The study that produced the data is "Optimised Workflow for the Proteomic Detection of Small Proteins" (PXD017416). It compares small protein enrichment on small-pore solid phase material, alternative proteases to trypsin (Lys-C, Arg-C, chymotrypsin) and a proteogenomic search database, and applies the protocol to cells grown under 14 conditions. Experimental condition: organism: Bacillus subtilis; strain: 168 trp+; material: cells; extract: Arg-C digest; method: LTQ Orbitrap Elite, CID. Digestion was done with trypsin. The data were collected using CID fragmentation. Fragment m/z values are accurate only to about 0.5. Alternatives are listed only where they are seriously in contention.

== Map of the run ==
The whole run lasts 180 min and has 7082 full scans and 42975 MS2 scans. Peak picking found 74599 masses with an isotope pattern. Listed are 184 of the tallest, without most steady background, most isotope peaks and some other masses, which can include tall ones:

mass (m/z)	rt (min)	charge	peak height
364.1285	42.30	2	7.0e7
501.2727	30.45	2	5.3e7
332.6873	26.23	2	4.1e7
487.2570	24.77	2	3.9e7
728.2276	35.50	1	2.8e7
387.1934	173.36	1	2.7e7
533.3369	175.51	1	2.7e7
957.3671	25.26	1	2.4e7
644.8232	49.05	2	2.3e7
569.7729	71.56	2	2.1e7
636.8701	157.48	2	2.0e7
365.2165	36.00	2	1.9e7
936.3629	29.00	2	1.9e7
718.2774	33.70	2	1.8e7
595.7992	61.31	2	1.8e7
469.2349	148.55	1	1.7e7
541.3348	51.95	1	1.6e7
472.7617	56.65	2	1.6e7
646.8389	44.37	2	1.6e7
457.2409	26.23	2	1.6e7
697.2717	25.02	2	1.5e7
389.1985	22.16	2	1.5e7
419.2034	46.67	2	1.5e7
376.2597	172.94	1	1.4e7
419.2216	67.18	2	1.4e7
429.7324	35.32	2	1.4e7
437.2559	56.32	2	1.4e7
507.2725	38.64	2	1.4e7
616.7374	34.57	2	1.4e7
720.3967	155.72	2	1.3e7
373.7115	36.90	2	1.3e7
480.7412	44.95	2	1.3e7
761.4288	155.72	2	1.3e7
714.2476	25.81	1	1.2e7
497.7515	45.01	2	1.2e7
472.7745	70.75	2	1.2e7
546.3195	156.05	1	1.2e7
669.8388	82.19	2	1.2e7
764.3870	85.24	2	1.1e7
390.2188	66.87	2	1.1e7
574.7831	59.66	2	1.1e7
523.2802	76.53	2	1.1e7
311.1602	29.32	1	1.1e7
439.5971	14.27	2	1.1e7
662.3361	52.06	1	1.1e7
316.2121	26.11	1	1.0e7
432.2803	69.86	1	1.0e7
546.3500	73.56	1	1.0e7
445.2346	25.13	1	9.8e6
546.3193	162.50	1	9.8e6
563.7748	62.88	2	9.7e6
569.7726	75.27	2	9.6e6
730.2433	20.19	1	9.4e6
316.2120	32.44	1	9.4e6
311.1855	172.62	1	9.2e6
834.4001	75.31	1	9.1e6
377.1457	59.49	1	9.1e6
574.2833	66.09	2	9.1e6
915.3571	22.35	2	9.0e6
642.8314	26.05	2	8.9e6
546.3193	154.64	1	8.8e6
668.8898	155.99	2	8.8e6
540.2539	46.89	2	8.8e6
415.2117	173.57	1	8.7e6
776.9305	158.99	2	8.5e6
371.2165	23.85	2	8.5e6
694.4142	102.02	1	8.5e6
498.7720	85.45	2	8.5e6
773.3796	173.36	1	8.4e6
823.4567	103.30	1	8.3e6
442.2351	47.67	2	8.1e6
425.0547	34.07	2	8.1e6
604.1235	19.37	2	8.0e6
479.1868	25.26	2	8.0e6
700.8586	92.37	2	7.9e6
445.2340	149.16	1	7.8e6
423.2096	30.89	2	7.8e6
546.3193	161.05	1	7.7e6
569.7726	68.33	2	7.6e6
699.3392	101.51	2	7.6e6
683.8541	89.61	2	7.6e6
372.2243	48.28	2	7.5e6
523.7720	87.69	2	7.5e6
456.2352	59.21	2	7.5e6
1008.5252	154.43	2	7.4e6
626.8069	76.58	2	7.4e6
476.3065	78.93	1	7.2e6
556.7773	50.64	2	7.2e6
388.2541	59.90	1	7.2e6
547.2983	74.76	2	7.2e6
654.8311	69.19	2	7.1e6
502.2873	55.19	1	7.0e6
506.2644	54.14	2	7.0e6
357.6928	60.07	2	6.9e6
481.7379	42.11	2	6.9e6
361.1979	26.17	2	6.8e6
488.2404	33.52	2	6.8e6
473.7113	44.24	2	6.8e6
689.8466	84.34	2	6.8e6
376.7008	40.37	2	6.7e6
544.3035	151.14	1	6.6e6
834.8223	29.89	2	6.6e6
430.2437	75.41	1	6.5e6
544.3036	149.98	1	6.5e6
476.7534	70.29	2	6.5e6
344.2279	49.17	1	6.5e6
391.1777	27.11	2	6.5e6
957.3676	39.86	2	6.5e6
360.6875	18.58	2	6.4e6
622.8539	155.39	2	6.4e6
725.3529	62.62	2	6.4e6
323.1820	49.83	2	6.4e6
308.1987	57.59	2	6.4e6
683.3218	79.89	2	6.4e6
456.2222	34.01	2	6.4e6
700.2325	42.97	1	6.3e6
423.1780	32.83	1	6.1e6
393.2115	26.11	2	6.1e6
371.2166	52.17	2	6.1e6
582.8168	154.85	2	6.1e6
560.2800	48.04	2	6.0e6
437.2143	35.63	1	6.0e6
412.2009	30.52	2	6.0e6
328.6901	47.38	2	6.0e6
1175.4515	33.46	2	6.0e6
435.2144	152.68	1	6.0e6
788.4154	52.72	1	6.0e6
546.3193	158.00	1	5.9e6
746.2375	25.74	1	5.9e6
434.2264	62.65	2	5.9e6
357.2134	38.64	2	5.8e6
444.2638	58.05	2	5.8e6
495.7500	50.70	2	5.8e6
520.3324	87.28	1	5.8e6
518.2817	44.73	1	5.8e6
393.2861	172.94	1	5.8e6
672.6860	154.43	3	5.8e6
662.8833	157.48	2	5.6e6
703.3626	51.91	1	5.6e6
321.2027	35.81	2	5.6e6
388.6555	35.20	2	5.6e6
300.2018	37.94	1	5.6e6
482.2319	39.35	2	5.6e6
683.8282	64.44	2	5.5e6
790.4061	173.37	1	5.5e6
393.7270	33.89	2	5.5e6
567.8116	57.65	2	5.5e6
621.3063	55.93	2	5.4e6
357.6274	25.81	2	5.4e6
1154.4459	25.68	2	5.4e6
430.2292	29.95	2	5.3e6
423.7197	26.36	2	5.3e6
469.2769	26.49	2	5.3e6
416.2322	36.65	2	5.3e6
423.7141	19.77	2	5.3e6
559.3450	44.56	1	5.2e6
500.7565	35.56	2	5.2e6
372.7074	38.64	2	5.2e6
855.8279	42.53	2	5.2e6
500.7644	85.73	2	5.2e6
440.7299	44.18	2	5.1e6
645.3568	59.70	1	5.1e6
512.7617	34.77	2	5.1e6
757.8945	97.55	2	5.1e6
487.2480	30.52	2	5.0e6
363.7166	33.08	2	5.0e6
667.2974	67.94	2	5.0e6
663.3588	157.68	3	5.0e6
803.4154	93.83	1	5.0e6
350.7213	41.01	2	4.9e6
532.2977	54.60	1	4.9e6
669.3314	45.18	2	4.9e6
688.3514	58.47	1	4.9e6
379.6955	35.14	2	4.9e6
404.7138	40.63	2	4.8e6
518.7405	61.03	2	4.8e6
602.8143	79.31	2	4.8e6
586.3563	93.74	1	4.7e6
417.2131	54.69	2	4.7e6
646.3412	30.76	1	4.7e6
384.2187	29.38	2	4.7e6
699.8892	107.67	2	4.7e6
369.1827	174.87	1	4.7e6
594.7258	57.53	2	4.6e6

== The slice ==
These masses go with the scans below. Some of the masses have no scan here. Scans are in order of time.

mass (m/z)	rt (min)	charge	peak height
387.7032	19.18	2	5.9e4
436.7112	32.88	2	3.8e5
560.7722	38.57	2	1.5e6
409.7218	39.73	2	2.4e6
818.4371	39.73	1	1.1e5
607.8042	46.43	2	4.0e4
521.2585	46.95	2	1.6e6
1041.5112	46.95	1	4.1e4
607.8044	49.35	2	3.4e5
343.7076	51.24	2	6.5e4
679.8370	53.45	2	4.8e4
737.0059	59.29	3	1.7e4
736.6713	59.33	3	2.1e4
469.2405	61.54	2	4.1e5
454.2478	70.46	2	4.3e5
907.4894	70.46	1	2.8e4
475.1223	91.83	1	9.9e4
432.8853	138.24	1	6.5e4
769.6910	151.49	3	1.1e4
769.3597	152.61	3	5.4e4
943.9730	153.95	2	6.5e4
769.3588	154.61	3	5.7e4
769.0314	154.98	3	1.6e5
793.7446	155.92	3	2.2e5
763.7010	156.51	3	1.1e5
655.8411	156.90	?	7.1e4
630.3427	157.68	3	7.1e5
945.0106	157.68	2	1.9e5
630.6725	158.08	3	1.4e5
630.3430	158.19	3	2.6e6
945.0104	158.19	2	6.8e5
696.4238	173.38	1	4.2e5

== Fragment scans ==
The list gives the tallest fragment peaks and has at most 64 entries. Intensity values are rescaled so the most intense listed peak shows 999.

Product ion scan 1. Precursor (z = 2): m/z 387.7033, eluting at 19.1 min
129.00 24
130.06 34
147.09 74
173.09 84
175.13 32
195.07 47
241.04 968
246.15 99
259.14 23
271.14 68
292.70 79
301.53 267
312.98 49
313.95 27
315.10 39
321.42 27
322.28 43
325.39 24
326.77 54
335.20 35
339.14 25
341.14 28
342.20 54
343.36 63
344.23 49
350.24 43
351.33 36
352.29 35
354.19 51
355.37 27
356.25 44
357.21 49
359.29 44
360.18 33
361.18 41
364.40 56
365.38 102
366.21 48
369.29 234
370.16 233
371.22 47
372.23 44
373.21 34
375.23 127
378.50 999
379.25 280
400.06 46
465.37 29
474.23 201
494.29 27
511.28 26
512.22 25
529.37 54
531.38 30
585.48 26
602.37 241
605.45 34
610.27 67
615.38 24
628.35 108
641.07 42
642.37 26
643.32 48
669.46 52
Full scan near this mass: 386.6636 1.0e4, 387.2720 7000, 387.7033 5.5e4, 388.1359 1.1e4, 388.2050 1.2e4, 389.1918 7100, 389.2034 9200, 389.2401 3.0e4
Best candidate: GDQVEVK (99%)
Identified fragments: {"p-H2O++": 378.50, "y5": 602.37, "y4": 474.23, "y3": 375.23, "b6": 628.35, "y2": 246.15, "b2": 173.09, "y1": 147.09, "b6-H2O": 610.27, "y3-H2O": 357.21, "y1-NH3": 130.06, "b5-H2O": 511.28}

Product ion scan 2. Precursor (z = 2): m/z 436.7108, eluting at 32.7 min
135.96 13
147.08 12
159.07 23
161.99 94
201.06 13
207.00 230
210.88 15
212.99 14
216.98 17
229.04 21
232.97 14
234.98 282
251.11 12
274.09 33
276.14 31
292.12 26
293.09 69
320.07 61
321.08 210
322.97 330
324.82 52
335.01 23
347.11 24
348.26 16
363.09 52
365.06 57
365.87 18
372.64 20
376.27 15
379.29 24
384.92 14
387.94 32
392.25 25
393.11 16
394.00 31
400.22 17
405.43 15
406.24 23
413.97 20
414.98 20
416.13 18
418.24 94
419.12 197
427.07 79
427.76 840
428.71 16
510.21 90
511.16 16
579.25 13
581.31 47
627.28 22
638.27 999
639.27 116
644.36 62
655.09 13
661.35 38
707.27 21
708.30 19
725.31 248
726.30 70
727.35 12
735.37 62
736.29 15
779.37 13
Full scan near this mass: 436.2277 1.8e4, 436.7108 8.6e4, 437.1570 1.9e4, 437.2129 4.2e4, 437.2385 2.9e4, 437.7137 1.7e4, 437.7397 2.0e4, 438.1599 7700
Best candidate: FSGAAYEK (99%)
Identified fragments: {"y6": 638.27, "p-H2O++": 427.76, "b2": 234.98, "y7": 725.31, "a2": 207.00, "y6 isotope": 639.27, "y4": 510.21, "b7": 726.30, "b4": 363.09, "y5": 581.31, "b3-H2O": 274.09, "y2": 276.14, "b3": 292.12, "a5": 406.24, "y7-H2O": 707.27, "y4 isotope": 511.16, "b7 isotope": 727.35}

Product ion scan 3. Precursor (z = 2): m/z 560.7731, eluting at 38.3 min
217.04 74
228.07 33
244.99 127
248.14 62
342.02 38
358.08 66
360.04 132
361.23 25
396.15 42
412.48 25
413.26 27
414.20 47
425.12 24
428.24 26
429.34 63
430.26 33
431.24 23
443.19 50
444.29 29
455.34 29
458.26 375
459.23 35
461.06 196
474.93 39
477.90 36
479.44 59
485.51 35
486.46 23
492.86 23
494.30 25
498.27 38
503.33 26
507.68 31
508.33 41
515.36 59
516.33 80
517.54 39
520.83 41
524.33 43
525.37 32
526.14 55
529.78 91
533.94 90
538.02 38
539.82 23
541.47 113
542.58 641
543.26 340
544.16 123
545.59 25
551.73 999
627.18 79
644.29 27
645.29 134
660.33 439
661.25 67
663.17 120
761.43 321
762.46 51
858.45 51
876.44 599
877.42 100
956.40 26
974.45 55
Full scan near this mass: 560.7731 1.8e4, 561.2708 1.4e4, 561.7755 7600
Best candidate: N(deam)EDTTTPITK (98%)
Identified fragments: {"p-H2O++": 551.73, "y8": 876.44, "y6": 660.33, "y4": 458.26, "y7": 761.43, "b4": 461.06, "b6-H2O": 645.29, "b3": 360.04, "b2": 244.99, "b6": 663.17, "y8 isotope": 877.42, "a2": 217.04, "y6 isotope": 661.25, "y2": 248.14, "b9": 974.45, "y8-H2O": 858.45, "y7 isotope": 762.46, "b4-H2O": 443.19, "b3-H2O": 342.02, "y4 isotope": 459.23, "b2-NH3": 228.07, "b9-H2O": 956.40, "y3": 361.23}

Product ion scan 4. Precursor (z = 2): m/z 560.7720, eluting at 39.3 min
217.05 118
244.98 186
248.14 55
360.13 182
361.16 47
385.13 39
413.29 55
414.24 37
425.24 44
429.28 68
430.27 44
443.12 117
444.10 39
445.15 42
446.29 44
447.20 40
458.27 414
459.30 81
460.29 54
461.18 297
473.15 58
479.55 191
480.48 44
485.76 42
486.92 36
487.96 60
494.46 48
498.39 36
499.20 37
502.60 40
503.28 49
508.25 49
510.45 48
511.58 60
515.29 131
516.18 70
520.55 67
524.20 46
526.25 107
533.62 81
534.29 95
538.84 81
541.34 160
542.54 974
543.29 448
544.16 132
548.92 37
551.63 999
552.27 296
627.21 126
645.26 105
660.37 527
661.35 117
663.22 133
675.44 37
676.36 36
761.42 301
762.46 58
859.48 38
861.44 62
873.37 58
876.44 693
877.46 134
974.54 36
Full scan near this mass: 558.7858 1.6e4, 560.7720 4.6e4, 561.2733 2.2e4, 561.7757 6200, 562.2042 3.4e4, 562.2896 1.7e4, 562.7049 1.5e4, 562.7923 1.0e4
The same precursor as scan 3. The peaks in common include scan 3's b4, b6, b9, y2, y4, y6, y7 and y8.
Best candidate: N(deam)EDTTTPITK (99%)
Identified fragments: {"p-H2O++": 551.63, "y8": 876.44, "y6": 660.37, "y4": 458.27, "y7": 761.42, "b4": 461.18, "b2": 244.98, "b3": 360.13, "y5-H2O": 541.34, "y8 isotope": 877.46, "b6": 663.22, "a2": 217.05, "b4-H2O": 443.12, "y6 isotope": 661.35, "b6-H2O": 645.26, "y4 isotope": 459.30, "b8": 873.37, "y7 isotope": 762.46, "y2": 248.14, "y9++": 503.28, "y8-NH3": 859.48, "b9": 974.54}

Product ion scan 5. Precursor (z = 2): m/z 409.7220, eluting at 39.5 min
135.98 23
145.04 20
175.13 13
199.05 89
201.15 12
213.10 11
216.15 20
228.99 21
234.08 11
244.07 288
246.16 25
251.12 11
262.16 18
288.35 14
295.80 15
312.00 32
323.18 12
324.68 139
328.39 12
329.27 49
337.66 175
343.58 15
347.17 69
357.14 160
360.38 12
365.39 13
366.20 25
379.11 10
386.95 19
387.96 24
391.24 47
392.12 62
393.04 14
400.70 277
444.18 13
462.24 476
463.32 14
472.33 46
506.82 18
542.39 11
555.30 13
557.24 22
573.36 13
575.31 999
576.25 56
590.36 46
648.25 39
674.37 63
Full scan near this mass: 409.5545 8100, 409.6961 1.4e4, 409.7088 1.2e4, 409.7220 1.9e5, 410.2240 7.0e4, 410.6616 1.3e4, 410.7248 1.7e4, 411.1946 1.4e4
Best candidate: SGVLDTAR (99%)
Identified fragments: {"y5": 575.31, "y4": 462.24, "b3": 244.07, "p-H2O++": 400.70, "y6++": 337.66, "b4": 357.14, "y3": 347.17, "y6": 674.37, "y5 isotope": 576.25, "b5": 472.33, "y7++": 366.20, "y2": 246.16, "y5-H2O": 557.24, "y4 isotope": 463.32}

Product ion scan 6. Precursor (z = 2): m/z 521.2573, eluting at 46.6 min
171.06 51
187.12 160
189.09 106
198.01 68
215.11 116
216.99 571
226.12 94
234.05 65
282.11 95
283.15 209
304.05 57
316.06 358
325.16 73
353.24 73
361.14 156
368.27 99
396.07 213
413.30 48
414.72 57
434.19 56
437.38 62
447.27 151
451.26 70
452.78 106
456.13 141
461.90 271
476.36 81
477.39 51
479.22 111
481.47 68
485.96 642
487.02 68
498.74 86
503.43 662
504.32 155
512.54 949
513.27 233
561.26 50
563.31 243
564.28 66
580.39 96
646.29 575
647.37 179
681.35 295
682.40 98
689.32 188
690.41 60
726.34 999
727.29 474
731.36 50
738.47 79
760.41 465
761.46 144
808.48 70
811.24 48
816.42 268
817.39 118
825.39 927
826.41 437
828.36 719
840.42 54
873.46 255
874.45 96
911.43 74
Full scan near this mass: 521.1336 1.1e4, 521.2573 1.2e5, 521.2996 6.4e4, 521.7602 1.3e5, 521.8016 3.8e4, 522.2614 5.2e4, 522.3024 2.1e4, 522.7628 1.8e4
Best candidate: SEVYSEISK (98%)
Identified fragments: {"y6": 726.34, "p-H2O++": 512.54, "y7": 825.39, "b2": 216.99, "y6 isotope": 727.29, "y7 isotope": 826.41, "b3": 316.06, "y5": 563.31, "b4": 479.22, "a2": 189.09, "y5++": 282.11, "y4": 476.36, "a4": 451.26, "y5 isotope": 564.28, "y2": 234.05, "y7++": 413.30}

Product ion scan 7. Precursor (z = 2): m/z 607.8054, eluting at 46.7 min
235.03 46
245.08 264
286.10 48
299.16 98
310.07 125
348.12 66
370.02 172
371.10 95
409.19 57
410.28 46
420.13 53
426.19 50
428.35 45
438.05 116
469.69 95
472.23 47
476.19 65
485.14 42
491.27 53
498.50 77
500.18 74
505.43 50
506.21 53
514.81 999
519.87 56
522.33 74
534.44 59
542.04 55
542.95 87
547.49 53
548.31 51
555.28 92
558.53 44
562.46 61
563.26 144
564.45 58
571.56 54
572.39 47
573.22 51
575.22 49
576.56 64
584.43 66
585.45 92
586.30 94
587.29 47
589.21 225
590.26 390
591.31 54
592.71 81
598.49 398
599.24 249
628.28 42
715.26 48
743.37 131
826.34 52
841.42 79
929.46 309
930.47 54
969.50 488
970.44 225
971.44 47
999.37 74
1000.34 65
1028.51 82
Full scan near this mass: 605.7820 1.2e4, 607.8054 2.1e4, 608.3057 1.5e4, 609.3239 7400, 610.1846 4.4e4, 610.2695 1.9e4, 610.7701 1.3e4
Best candidate: SVVDADQEPVR (99%)
Identified fragments: {"y9++": 514.81, "p-H2O++": 598.49, "y8": 929.46, "y6": 743.37, "y10-H2O++": 555.28, "y9": 1028.51, "y4": 500.18, "y8 isotope": 930.47, "b8-H2O": 826.34, "b3": 286.10, "b7": 715.26, "b5": 472.23, "y5": 628.28}

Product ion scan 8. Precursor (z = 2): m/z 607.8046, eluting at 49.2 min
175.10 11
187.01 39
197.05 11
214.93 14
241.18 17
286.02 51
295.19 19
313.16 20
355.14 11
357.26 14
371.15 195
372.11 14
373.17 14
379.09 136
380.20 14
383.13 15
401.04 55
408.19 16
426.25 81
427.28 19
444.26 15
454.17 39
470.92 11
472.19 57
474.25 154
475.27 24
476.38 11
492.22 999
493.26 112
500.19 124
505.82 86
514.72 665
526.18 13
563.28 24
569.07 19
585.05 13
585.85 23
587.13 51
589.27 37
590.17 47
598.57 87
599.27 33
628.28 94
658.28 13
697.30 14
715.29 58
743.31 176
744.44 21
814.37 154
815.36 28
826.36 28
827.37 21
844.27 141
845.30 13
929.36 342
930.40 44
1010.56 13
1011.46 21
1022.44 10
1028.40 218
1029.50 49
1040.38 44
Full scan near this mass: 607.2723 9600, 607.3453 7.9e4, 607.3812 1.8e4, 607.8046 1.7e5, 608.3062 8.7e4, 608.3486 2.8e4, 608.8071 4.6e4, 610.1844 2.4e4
The same precursor as scan 7, but 2 min later. Shared peaks include that scan's b5, b7, y4, y5, y6, y8, y9 and y9++.
Best candidate: SVVDADQEPVR (99%)
Identified fragments: {"y9++": 514.72, "y8": 929.36, "y9": 1028.40, "y3": 371.15, "y6": 743.31, "y7": 814.37, "b8": 844.27, "y4": 500.19, "y5": 628.28, "p-H2O++": 598.57, "y9-H2O++": 505.82, "b7": 715.29, "b5": 472.19, "b4": 401.04, "b3": 286.02, "b6": 587.13, "y9 isotope": 1029.50, "y8 isotope": 930.40, "b10": 1040.38, "b5-H2O": 454.17, "b2": 187.01, "y7 isotope": 815.36, "b8-H2O": 826.36, "y6 isotope": 744.44, "y9-NH3": 1011.46, "y3 isotope": 372.11, "b8 isotope": 845.30}

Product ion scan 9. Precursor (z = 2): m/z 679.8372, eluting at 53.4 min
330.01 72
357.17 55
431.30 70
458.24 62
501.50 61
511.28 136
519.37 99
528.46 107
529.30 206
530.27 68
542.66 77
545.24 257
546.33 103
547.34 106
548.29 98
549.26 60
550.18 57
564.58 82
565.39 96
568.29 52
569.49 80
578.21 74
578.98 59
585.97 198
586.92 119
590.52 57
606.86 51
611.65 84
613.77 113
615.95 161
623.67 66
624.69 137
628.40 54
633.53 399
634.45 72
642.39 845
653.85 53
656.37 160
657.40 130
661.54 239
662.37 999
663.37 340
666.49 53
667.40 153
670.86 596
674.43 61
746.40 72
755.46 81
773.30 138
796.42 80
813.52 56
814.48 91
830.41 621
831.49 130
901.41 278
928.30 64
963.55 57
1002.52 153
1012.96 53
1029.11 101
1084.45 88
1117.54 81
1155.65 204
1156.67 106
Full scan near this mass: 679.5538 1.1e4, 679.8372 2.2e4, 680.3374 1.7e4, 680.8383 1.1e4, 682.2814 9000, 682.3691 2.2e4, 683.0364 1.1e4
Best candidate: GALDTAGVENRAQG (99%)
Identified fragments: {"b13++ or y13-H2O++": 642.39, "y8": 830.41, "p-H2O++": 670.86, "y9": 901.41, "y5": 545.24, "b6": 529.30, "b12": 1155.65, "y12++": 615.95, "y6-H2O": 656.37, "y10": 1002.52, "b8-H2O": 667.40, "y7": 773.30, "b6-H2O": 511.28, "y8 isotope": 831.49, "b12 isotope": 1156.67, "y5 isotope": 546.33, "b9": 814.48, "b11": 1084.45, "y11": 1117.54, "b9-H2O": 796.42, "y4": 431.30, "b6 isotope": 530.27, "b10": 928.30, "b5": 458.24, "y6": 674.43, "b4": 357.17, "b7-H2O": 568.29}

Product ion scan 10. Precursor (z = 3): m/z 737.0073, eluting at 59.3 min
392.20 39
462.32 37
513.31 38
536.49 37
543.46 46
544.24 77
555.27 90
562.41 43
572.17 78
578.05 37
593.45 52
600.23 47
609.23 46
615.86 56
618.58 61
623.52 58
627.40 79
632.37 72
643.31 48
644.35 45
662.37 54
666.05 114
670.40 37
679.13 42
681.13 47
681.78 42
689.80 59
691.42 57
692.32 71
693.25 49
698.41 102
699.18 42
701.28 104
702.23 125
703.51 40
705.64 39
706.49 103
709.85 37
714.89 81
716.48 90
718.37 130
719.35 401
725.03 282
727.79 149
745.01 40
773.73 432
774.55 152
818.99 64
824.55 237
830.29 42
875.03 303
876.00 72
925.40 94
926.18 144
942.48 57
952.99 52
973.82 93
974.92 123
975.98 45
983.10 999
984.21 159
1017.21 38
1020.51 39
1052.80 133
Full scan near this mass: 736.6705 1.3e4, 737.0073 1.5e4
Best candidate: NEDTTTPITKEM(ox)EPN(deam)DDIK isolated at M+1 (45%)
Identified fragments: {"y17++": 983.10, "y13++": 773.73, "y15++": 875.03, "y14++": 824.55, "y6": 702.23, "b17++": 974.92, "y16++": 925.40, "y12-H2O++": 716.48, "b11++": 615.86, "b6": 662.37}

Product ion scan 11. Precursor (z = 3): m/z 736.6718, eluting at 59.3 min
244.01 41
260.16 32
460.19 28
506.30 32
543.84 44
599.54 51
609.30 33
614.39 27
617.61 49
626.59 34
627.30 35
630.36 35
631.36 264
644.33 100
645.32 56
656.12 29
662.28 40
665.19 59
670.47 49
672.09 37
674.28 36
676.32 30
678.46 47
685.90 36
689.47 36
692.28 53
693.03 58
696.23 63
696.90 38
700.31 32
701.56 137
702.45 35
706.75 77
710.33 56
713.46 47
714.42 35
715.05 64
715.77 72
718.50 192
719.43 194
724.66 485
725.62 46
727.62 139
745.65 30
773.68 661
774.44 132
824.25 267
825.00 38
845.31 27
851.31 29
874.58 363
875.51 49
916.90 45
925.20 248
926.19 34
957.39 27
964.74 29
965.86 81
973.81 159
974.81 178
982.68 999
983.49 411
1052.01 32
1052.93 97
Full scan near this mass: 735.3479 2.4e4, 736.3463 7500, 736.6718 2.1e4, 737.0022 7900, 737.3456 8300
Best candidate: NEDTTTPITKEM(ox)EPNDDIK isolated at M+1 (99%)
Identified fragments: {"y17++": 982.68, "y13++": 773.68, "y12++": 724.66, "y15++": 874.58, "y14++": 824.25, "y16++": 925.20, "b17++": 974.81, "y6": 701.56, "b6-H2O": 644.33, "b17-NH3++ or b17-H2O++": 965.86, "b2": 244.01, "b6": 662.28, "b12++": 689.47, "y6 isotope": 702.45, "y2": 260.16, "b4": 460.19}

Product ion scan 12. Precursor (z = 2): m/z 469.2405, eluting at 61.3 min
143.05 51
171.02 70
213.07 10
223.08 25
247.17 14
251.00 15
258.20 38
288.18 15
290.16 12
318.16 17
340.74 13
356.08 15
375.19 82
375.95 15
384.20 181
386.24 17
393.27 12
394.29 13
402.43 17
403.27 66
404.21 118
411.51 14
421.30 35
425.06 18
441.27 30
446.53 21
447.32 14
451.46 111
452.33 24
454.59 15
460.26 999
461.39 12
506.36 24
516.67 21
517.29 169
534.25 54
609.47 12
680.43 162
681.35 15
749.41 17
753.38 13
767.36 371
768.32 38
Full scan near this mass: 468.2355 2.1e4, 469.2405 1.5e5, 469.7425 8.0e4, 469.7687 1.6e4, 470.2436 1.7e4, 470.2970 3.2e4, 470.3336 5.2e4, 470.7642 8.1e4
Best candidate: GLSYLNDR (99%)
Identified fragments: {"p-H2O++": 460.26, "y6": 767.36, "y6++": 384.20, "y4": 517.29, "y5": 680.43, "y3": 404.21, "y6-H2O++": 375.19, "b2": 171.02, "b4-H2O": 403.27, "b5": 534.25, "a2": 143.05, "b3": 258.20, "y6 isotope": 768.32, "b4": 421.30, "a5": 506.36, "y5 isotope": 681.35}

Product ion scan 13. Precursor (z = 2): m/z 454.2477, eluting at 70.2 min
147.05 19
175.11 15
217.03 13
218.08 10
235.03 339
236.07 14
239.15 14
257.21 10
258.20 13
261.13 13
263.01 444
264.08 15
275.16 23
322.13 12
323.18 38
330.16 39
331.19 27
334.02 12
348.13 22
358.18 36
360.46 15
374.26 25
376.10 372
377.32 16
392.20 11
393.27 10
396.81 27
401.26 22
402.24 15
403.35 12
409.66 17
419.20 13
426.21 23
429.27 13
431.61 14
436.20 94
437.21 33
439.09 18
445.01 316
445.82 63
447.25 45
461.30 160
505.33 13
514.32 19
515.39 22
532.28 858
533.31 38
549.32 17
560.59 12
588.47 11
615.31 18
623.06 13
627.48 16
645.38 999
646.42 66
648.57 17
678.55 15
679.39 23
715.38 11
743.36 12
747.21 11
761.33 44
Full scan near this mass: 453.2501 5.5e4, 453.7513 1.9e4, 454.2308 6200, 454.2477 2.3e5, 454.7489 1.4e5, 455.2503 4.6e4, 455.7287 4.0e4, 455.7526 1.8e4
Best candidate: DFIASVQK (99%)
Identified fragments: {"y6": 645.38, "y5": 532.28, "b2": 263.01, "b3": 376.10, "a2": 235.03, "p-H2O++": 445.01, "y4": 461.30, "y6 isotope": 646.42, "b4": 447.25, "b7": 761.33, "y6++": 323.18, "y5 isotope": 533.31, "b3-H2O": 358.18, "y7++": 396.81, "y3": 374.26, "y2": 275.16, "a3": 348.13}

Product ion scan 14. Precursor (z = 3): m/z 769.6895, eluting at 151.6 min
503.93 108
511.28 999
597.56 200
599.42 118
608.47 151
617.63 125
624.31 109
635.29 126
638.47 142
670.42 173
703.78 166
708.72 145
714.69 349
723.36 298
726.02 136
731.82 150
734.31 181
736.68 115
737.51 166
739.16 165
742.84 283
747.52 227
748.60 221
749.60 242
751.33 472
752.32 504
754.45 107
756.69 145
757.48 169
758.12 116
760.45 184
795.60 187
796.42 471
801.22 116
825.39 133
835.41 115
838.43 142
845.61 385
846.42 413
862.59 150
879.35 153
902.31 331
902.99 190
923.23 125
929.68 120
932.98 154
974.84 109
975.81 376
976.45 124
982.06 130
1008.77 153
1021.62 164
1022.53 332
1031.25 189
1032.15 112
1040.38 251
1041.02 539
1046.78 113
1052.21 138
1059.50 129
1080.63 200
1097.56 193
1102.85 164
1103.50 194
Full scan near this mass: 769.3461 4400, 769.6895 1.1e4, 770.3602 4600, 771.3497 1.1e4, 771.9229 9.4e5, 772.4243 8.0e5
Best candidate: LNEM(ox)IVYSFGDPSN(deam)N(deam)FKEGK (90%)
Identified fragments: {"y14++": 796.42, "y15++": 845.61, "y17++": 975.81, "y13++": 714.69, "y9": 1022.53, "y16++": 902.31, "y6": 723.36, "y18++": 1040.38, "y19++": 1097.56, "b7": 879.35, "y5": 608.47, "y7": 838.43}

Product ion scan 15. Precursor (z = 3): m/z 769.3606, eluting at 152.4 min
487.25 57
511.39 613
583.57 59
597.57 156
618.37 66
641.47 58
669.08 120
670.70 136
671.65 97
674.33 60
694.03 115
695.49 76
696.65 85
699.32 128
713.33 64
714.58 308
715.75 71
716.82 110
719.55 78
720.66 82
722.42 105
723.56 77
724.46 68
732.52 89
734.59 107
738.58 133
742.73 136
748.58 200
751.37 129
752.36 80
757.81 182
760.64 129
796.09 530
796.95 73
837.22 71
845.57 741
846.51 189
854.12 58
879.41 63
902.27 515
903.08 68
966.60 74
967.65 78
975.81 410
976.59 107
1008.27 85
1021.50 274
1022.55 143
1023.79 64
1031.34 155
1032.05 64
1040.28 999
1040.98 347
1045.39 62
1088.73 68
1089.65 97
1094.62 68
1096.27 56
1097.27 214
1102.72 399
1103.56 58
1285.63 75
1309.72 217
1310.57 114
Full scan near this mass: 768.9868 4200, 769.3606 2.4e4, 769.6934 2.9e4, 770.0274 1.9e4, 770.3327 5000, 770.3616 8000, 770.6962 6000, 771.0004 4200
Compared with scan 14, this peptide measures about 0.99 Da lighter. Recurring here: scan 14's b7, y13++, y14++, y15++, y16++, y17++, y18++ and y19++.
Best candidate: LNEM(ox)IVYSFGDPSN(deam)NFKEGK (65%) or LNEM(ox)IVYSFGDPSNN(deam)FKEGK (30%)
The doubt is over which residue is modified.
Identified fragments for the leading candidate: {"y18++": 1040.28, "y15++": 845.57, "y9++": 511.39, "y14++": 796.09, "y16++": 902.27, "y17++": 975.81, "y13++": 714.58, "y9": 1021.50, "y19++": 1097.27, "y11++": 597.57, "y9 isotope": 1022.55, "y12++": 670.70, "b6-NH3": 699.32, "y18+++": 694.03, "y6": 722.42, "b11": 1285.63, "b7": 879.41, "b4-NH3": 487.25}

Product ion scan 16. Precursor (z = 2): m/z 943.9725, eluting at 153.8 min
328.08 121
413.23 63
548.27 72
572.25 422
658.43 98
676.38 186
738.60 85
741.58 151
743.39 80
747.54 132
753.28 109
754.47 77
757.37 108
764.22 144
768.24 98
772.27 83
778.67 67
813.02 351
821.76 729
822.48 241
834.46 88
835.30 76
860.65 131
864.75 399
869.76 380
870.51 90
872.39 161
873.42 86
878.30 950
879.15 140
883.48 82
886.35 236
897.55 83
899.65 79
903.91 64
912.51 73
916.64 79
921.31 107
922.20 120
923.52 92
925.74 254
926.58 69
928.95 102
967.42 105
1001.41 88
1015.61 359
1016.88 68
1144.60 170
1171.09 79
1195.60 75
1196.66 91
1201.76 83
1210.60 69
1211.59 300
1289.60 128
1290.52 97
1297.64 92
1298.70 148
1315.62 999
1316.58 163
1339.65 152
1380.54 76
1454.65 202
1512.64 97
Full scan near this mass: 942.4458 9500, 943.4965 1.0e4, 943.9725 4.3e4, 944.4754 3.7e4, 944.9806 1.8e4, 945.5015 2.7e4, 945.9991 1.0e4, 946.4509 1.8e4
Best candidate: VYGIDKPLEEGNPDDIL (99%)
Identified fragments: {"b12": 1315.62, "b16++": 878.30, "b15++": 821.76, "y5": 572.25, "b9": 1015.61, "y15++": 813.02, "y11": 1211.59, "b8": 886.35, "y13": 1454.65, "b6": 676.38, "b10": 1144.60, "b12 isotope": 1316.58, "y8": 872.39, "y12": 1339.65, "b12-NH3": 1298.70, "b6-H2O or b12++": 658.43, "b12-H2O": 1297.64, "y9": 1001.41, "y8 isotope": 873.42, "y7": 743.39, "b5": 548.27}

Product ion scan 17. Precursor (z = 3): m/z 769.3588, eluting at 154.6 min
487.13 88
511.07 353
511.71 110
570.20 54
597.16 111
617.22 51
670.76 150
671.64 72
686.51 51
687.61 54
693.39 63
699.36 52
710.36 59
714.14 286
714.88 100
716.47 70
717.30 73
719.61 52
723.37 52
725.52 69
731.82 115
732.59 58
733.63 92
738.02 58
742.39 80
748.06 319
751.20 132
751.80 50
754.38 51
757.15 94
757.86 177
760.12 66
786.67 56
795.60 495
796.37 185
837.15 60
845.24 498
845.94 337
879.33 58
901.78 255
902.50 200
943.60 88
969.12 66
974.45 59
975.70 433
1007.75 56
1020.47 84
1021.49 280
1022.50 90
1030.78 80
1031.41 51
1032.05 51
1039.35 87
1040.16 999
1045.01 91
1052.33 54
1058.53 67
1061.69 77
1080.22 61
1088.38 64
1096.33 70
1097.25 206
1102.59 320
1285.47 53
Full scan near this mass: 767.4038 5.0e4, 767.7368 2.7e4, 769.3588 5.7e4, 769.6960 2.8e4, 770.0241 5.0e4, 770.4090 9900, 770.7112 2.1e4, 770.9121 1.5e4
Relative to scan 14, the neutral mass is about 0.99 Da lighter. Shared peaks include that scan's b7, y6, y15++, y17++, y18++ and y19++.
Best candidate: LNEM(ox)IVYSFGDPSNN(deam)FKEGK (75%) or LNEM(ox)IVYSFGDPSN(deam)NFKEGK (20%)
The doubt is over which residue is modified.
Identified fragments for the leading candidate: {"y18++": 1040.16, "y15++": 845.24, "y14++": 795.60, "y17++": 975.70, "y13++": 714.14, "y9": 1021.49, "y16++": 901.78, "y19++": 1097.25, "y12++": 670.76, "y19+++": 731.82, "y11++": 597.16, "y9 isotope": 1022.50, "b4-NH3": 487.13, "b6": 716.47, "b7": 879.33, "b11": 1285.47, "y6": 723.37, "b6-NH3": 699.36, "b5": 617.22}

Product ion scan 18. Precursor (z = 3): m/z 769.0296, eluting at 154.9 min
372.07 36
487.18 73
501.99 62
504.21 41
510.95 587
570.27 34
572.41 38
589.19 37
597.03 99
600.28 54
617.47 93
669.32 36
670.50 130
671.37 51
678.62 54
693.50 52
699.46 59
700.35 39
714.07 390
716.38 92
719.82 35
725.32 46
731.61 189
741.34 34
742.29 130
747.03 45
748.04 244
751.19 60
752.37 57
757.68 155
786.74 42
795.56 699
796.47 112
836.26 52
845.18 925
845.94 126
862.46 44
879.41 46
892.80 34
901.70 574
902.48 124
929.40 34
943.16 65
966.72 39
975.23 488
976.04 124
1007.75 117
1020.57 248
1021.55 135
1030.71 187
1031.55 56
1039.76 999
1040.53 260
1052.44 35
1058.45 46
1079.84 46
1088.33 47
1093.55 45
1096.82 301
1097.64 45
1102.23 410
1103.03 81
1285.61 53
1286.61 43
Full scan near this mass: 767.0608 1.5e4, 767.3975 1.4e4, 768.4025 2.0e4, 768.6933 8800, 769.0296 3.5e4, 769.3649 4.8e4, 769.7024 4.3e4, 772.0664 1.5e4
Best candidate: LNEM(ox)IVYSFGDPSNNFKEGK (99%)
Identified fragments: {"y18++": 1039.76, "y15++": 845.18, "y14++": 795.56, "y9++": 510.95, "y16++": 901.70, "y17++": 975.23, "y13++": 714.07, "y19++": 1096.82, "y9": 1020.57, "y19+++": 731.61, "y18-H2O++": 1030.71, "y9 isotope": 1021.55, "y12++": 670.50, "y11++": 597.03, "b5": 617.47, "b6": 716.38, "b4-NH3": 487.18, "b5-NH3": 600.28, "b11": 1285.61, "b7": 879.41, "b7-NH3": 862.46, "b11 isotope": 1286.61, "b4": 504.21}

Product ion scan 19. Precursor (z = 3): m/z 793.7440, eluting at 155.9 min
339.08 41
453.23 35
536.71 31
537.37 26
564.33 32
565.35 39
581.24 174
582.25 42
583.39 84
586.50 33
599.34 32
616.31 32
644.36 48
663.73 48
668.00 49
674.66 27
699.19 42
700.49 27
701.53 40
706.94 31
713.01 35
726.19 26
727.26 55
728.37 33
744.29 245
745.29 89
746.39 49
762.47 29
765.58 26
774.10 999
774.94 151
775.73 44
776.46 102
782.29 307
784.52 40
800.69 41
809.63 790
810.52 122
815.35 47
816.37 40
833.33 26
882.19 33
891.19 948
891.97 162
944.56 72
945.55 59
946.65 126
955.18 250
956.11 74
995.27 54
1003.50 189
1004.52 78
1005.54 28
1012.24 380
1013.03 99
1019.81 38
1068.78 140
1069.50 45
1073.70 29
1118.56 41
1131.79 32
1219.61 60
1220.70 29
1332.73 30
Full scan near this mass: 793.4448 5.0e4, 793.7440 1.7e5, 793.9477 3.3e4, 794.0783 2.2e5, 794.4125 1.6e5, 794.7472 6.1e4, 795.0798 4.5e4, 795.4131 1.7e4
Best candidate: ENLNQYAPDYVKGTAVNELIK (99%)
Identified fragments: {"y14++": 774.10, "y16++": 891.19, "y15++": 809.63, "y18++": 1012.24, "y17++": 955.18, "b6-H2O": 744.29, "b5-H2O": 581.24, "y19++": 1068.78, "b6-H2O isotope": 745.29, "y9": 944.56, "y12++": 668.00, "b7-H2O": 815.35, "b3-H2O": 339.08, "b4-H2O": 453.23, "y11++": 586.50, "y5": 616.31, "b6": 762.47, "b7": 833.33}

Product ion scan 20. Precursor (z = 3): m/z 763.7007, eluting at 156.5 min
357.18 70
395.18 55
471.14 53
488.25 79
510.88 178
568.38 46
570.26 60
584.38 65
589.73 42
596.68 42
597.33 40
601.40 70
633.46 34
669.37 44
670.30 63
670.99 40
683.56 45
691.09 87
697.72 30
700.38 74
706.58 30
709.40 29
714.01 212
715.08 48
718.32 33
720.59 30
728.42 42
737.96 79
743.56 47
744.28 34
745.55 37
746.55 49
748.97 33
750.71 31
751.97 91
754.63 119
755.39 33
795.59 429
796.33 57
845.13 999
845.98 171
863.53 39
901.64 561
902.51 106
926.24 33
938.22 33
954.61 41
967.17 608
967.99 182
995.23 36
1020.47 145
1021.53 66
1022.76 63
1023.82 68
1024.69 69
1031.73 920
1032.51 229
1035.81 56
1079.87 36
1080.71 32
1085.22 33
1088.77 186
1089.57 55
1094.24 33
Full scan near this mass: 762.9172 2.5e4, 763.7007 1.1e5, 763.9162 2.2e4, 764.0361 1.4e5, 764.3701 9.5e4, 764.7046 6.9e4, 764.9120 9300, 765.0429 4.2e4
Against scan 18, the neutral mass is about 15.99 Da lighter. Recurring here: that scan's y9, y9++, y12++, y13++, y14++, y15++ and y16++. Moved by the same mass, divided by the ion's charge: that scan's b4 to 488.25, b5 to 601.40, b6 to 700.38, b7 to 863.53, y17++ to 967.17.
Best candidate: LNEMIVYSFGDPSNNFKEGK (99%)
Identified fragments: {"y15++": 845.13, "y18++": 1031.73, "y17++": 967.17, "y16++": 901.64, "y14++": 795.59, "y13++": 714.01, "y19++": 1088.77, "y9++": 510.88, "y9": 1020.47, "b4": 488.25, "b6": 700.38, "b5": 601.40, "b3": 357.18, "y9 isotope": 1021.53, "y12++": 670.30, "y10++": 568.38, "b7": 863.53}

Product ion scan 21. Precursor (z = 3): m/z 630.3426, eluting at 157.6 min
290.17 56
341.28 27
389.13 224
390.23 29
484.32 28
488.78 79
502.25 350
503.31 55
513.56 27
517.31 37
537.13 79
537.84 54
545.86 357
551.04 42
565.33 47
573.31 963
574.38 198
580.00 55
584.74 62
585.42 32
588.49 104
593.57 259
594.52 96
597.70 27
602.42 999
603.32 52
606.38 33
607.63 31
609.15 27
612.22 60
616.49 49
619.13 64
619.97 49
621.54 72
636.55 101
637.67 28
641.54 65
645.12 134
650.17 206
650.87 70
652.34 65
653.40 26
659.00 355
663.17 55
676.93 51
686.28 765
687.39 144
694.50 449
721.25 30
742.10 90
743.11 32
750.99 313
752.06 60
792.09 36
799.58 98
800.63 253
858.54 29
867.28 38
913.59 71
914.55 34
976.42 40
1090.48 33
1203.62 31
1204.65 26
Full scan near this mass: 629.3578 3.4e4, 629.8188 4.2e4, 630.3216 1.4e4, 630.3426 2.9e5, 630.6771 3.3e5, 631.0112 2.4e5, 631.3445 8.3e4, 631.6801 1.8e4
Best candidate: TGYKDSPNLNLIALVDR (99%)
Identified fragments: {"b11++": 602.42, "y5": 573.31, "y6": 686.28, "b13++": 694.50, "b10++": 545.86, "b12++": 659.00, "y4": 502.25, "b14++": 750.99, "b15++": 800.63, "y3": 389.13, "b12-H2O++ or b12-NH3++": 650.17, "y5 isotope": 574.38, "y6 isotope": 687.39, "y7": 799.58, "b14-H2O++": 742.10, "b9++": 488.78, "y8": 913.59, "b6": 652.34, "y2": 290.17, "y4 isotope": 503.31, "b5": 565.33, "b9": 976.42, "y8 isotope": 914.55, "b10": 1090.48, "b11": 1203.62, "y3 isotope": 390.23, "y4-H2O": 484.32, "b6 isotope": 653.40, "b11 isotope": 1204.65}

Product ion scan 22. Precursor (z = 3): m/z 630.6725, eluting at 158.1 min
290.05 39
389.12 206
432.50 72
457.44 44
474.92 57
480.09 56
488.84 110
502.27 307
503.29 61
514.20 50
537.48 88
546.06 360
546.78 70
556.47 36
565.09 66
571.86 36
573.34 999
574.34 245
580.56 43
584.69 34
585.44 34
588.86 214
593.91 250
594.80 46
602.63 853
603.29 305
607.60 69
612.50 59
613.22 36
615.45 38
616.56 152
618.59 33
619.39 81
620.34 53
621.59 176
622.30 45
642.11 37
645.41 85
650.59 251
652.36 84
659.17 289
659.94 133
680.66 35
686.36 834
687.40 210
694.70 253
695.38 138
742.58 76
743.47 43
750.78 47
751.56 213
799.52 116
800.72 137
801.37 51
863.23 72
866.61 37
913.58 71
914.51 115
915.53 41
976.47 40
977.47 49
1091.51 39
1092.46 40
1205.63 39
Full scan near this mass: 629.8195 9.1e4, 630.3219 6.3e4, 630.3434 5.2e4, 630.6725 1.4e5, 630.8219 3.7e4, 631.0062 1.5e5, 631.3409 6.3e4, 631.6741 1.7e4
Compared with scan 21, the neutral mass is about 0.99 Da heavier. Shared peaks include scan 21's b13++, b15++, y2, y3, y4, y5, y6 and y7.
Best candidate: TGYKDSPNLN(deam)LIALVDR (75%) or TGYKDSPN(deam)LNLIALVDR (15%)
The doubt is over which residue is modified.
Identified fragments for the leading candidate: {"y5": 573.34, "b11++": 602.63, "y6": 686.36, "b10++": 546.06, "y4": 502.27, "b12++": 659.17, "b13++": 694.70, "b12-H2O++": 650.59, "b11-H2O++": 593.91, "y5 isotope": 574.34, "b14++": 751.56, "y6 isotope": 687.40, "y3": 389.12, "b15++": 800.72, "y7": 799.52, "y8": 914.51, "b9++": 488.84, "b10-H2O++": 537.48, "b6": 652.36, "b8": 863.23, "y4 isotope": 503.29, "y9++": 514.20, "y8 isotope": 915.53, "b9": 976.47, "y2": 290.05, "b10": 1091.51, "y15++": 866.61}

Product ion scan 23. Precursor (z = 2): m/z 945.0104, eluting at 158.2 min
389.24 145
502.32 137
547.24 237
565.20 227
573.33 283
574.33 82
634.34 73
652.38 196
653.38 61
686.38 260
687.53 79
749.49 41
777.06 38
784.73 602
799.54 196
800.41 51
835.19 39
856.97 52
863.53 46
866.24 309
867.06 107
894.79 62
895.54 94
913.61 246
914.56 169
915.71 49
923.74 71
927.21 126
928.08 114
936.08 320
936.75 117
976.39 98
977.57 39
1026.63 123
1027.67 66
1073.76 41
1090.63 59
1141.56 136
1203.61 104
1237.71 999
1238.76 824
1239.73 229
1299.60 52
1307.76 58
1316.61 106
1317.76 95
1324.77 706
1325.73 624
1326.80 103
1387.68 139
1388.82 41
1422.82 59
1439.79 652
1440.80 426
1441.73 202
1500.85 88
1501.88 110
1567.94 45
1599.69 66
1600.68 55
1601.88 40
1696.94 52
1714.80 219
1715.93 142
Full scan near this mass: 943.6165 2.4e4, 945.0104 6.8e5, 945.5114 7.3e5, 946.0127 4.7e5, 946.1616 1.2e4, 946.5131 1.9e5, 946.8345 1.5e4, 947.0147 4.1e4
Same neutral mass as scan 21, at another charge. Recurring here: scan 21's b10, b11, y3, y4, y5, y6, y7 and y8.
Best candidate: TGYKDSPNLNLIALVDR (99%)
Identified fragments: {"y11": 1237.71, "y11 isotope": 1238.76, "y12": 1324.77, "y13": 1439.79, "y12 isotope": 1325.73, "y14++": 784.73, "y13 isotope": 1440.80, "p-H2O++": 936.08, "y15++": 866.24, "y5": 573.33, "y6": 686.38, "y8": 913.61, "b5-H2O": 547.24, "b5": 565.20, "b16": 1714.80, "y7": 799.54, "b6": 652.38, "y8 isotope": 914.56, "y3": 389.24, "b16 isotope": 1715.93, "b13": 1387.68, "y4": 502.32, "y9": 1026.63, "b12": 1316.61, "b11": 1203.61, "b9": 976.39, "b12 isotope": 1317.76, "y8-H2O": 895.54, "b14": 1500.85, "y5 isotope": 574.33, "y6 isotope": 687.53, "b6-H2O": 634.34, "y9 isotope": 1027.67, "y16++": 894.79, "b6 isotope": 653.38, "y13-NH3": 1422.82, "b10": 1090.63, "y12-NH3": 1307.76, "b16-H2O": 1696.94, "b12-NH3": 1299.60, "y15-H2O++": 856.97, "y7 isotope": 800.41, "b8": 863.53, "y14": 1567.94, "b13 isotope": 1388.82, "b7": 749.49, "b9 isotope": 977.57}

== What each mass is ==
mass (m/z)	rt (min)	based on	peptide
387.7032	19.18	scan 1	GDQVEVK
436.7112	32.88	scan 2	FSGAAYEK
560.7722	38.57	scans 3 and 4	N(deam)EDTTTPITK
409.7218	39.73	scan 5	SGVLDTAR
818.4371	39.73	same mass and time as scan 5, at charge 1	SGVLDTAR
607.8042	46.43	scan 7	SVVDADQEPVR
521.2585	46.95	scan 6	SEVYSEISK
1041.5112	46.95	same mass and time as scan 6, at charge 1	SEVYSEISK
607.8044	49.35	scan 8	SVVDADQEPVR
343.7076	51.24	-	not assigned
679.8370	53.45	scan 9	GALDTAGVENRAQG
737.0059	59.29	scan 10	NEDTTTPITKEM(ox)EPN(deam)DDIK isolated at M+1 (only a guess)
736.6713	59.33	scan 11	NEDTTTPITKEM(ox)EPNDDIK isolated at M+1
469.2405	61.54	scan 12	GLSYLNDR
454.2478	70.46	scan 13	DFIASVQK
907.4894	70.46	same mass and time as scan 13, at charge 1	DFIASVQK
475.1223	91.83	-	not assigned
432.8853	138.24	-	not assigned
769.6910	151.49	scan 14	LNEM(ox)IVYSFGDPSN(deam)N(deam)FKEGK
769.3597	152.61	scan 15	LNEM(ox)IVYSFGDPSN(deam)NFKEGK (site uncertain)
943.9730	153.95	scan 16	VYGIDKPLEEGNPDDIL
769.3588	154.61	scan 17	LNEM(ox)IVYSFGDPSNN(deam)FKEGK (site uncertain)
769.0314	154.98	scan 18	LNEM(ox)IVYSFGDPSNNFKEGK
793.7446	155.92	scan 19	ENLNQYAPDYVKGTAVNELIK
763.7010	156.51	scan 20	LNEMIVYSFGDPSNNFKEGK
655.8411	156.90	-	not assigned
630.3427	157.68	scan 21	TGYKDSPNLNLIALVDR
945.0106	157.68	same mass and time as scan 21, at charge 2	TGYKDSPNLNLIALVDR
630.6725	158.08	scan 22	TGYKDSPNLN(deam)LIALVDR (site uncertain)
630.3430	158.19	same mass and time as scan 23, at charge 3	TGYKDSPNLNLIALVDR
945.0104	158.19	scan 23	TGYKDSPNLNLIALVDR
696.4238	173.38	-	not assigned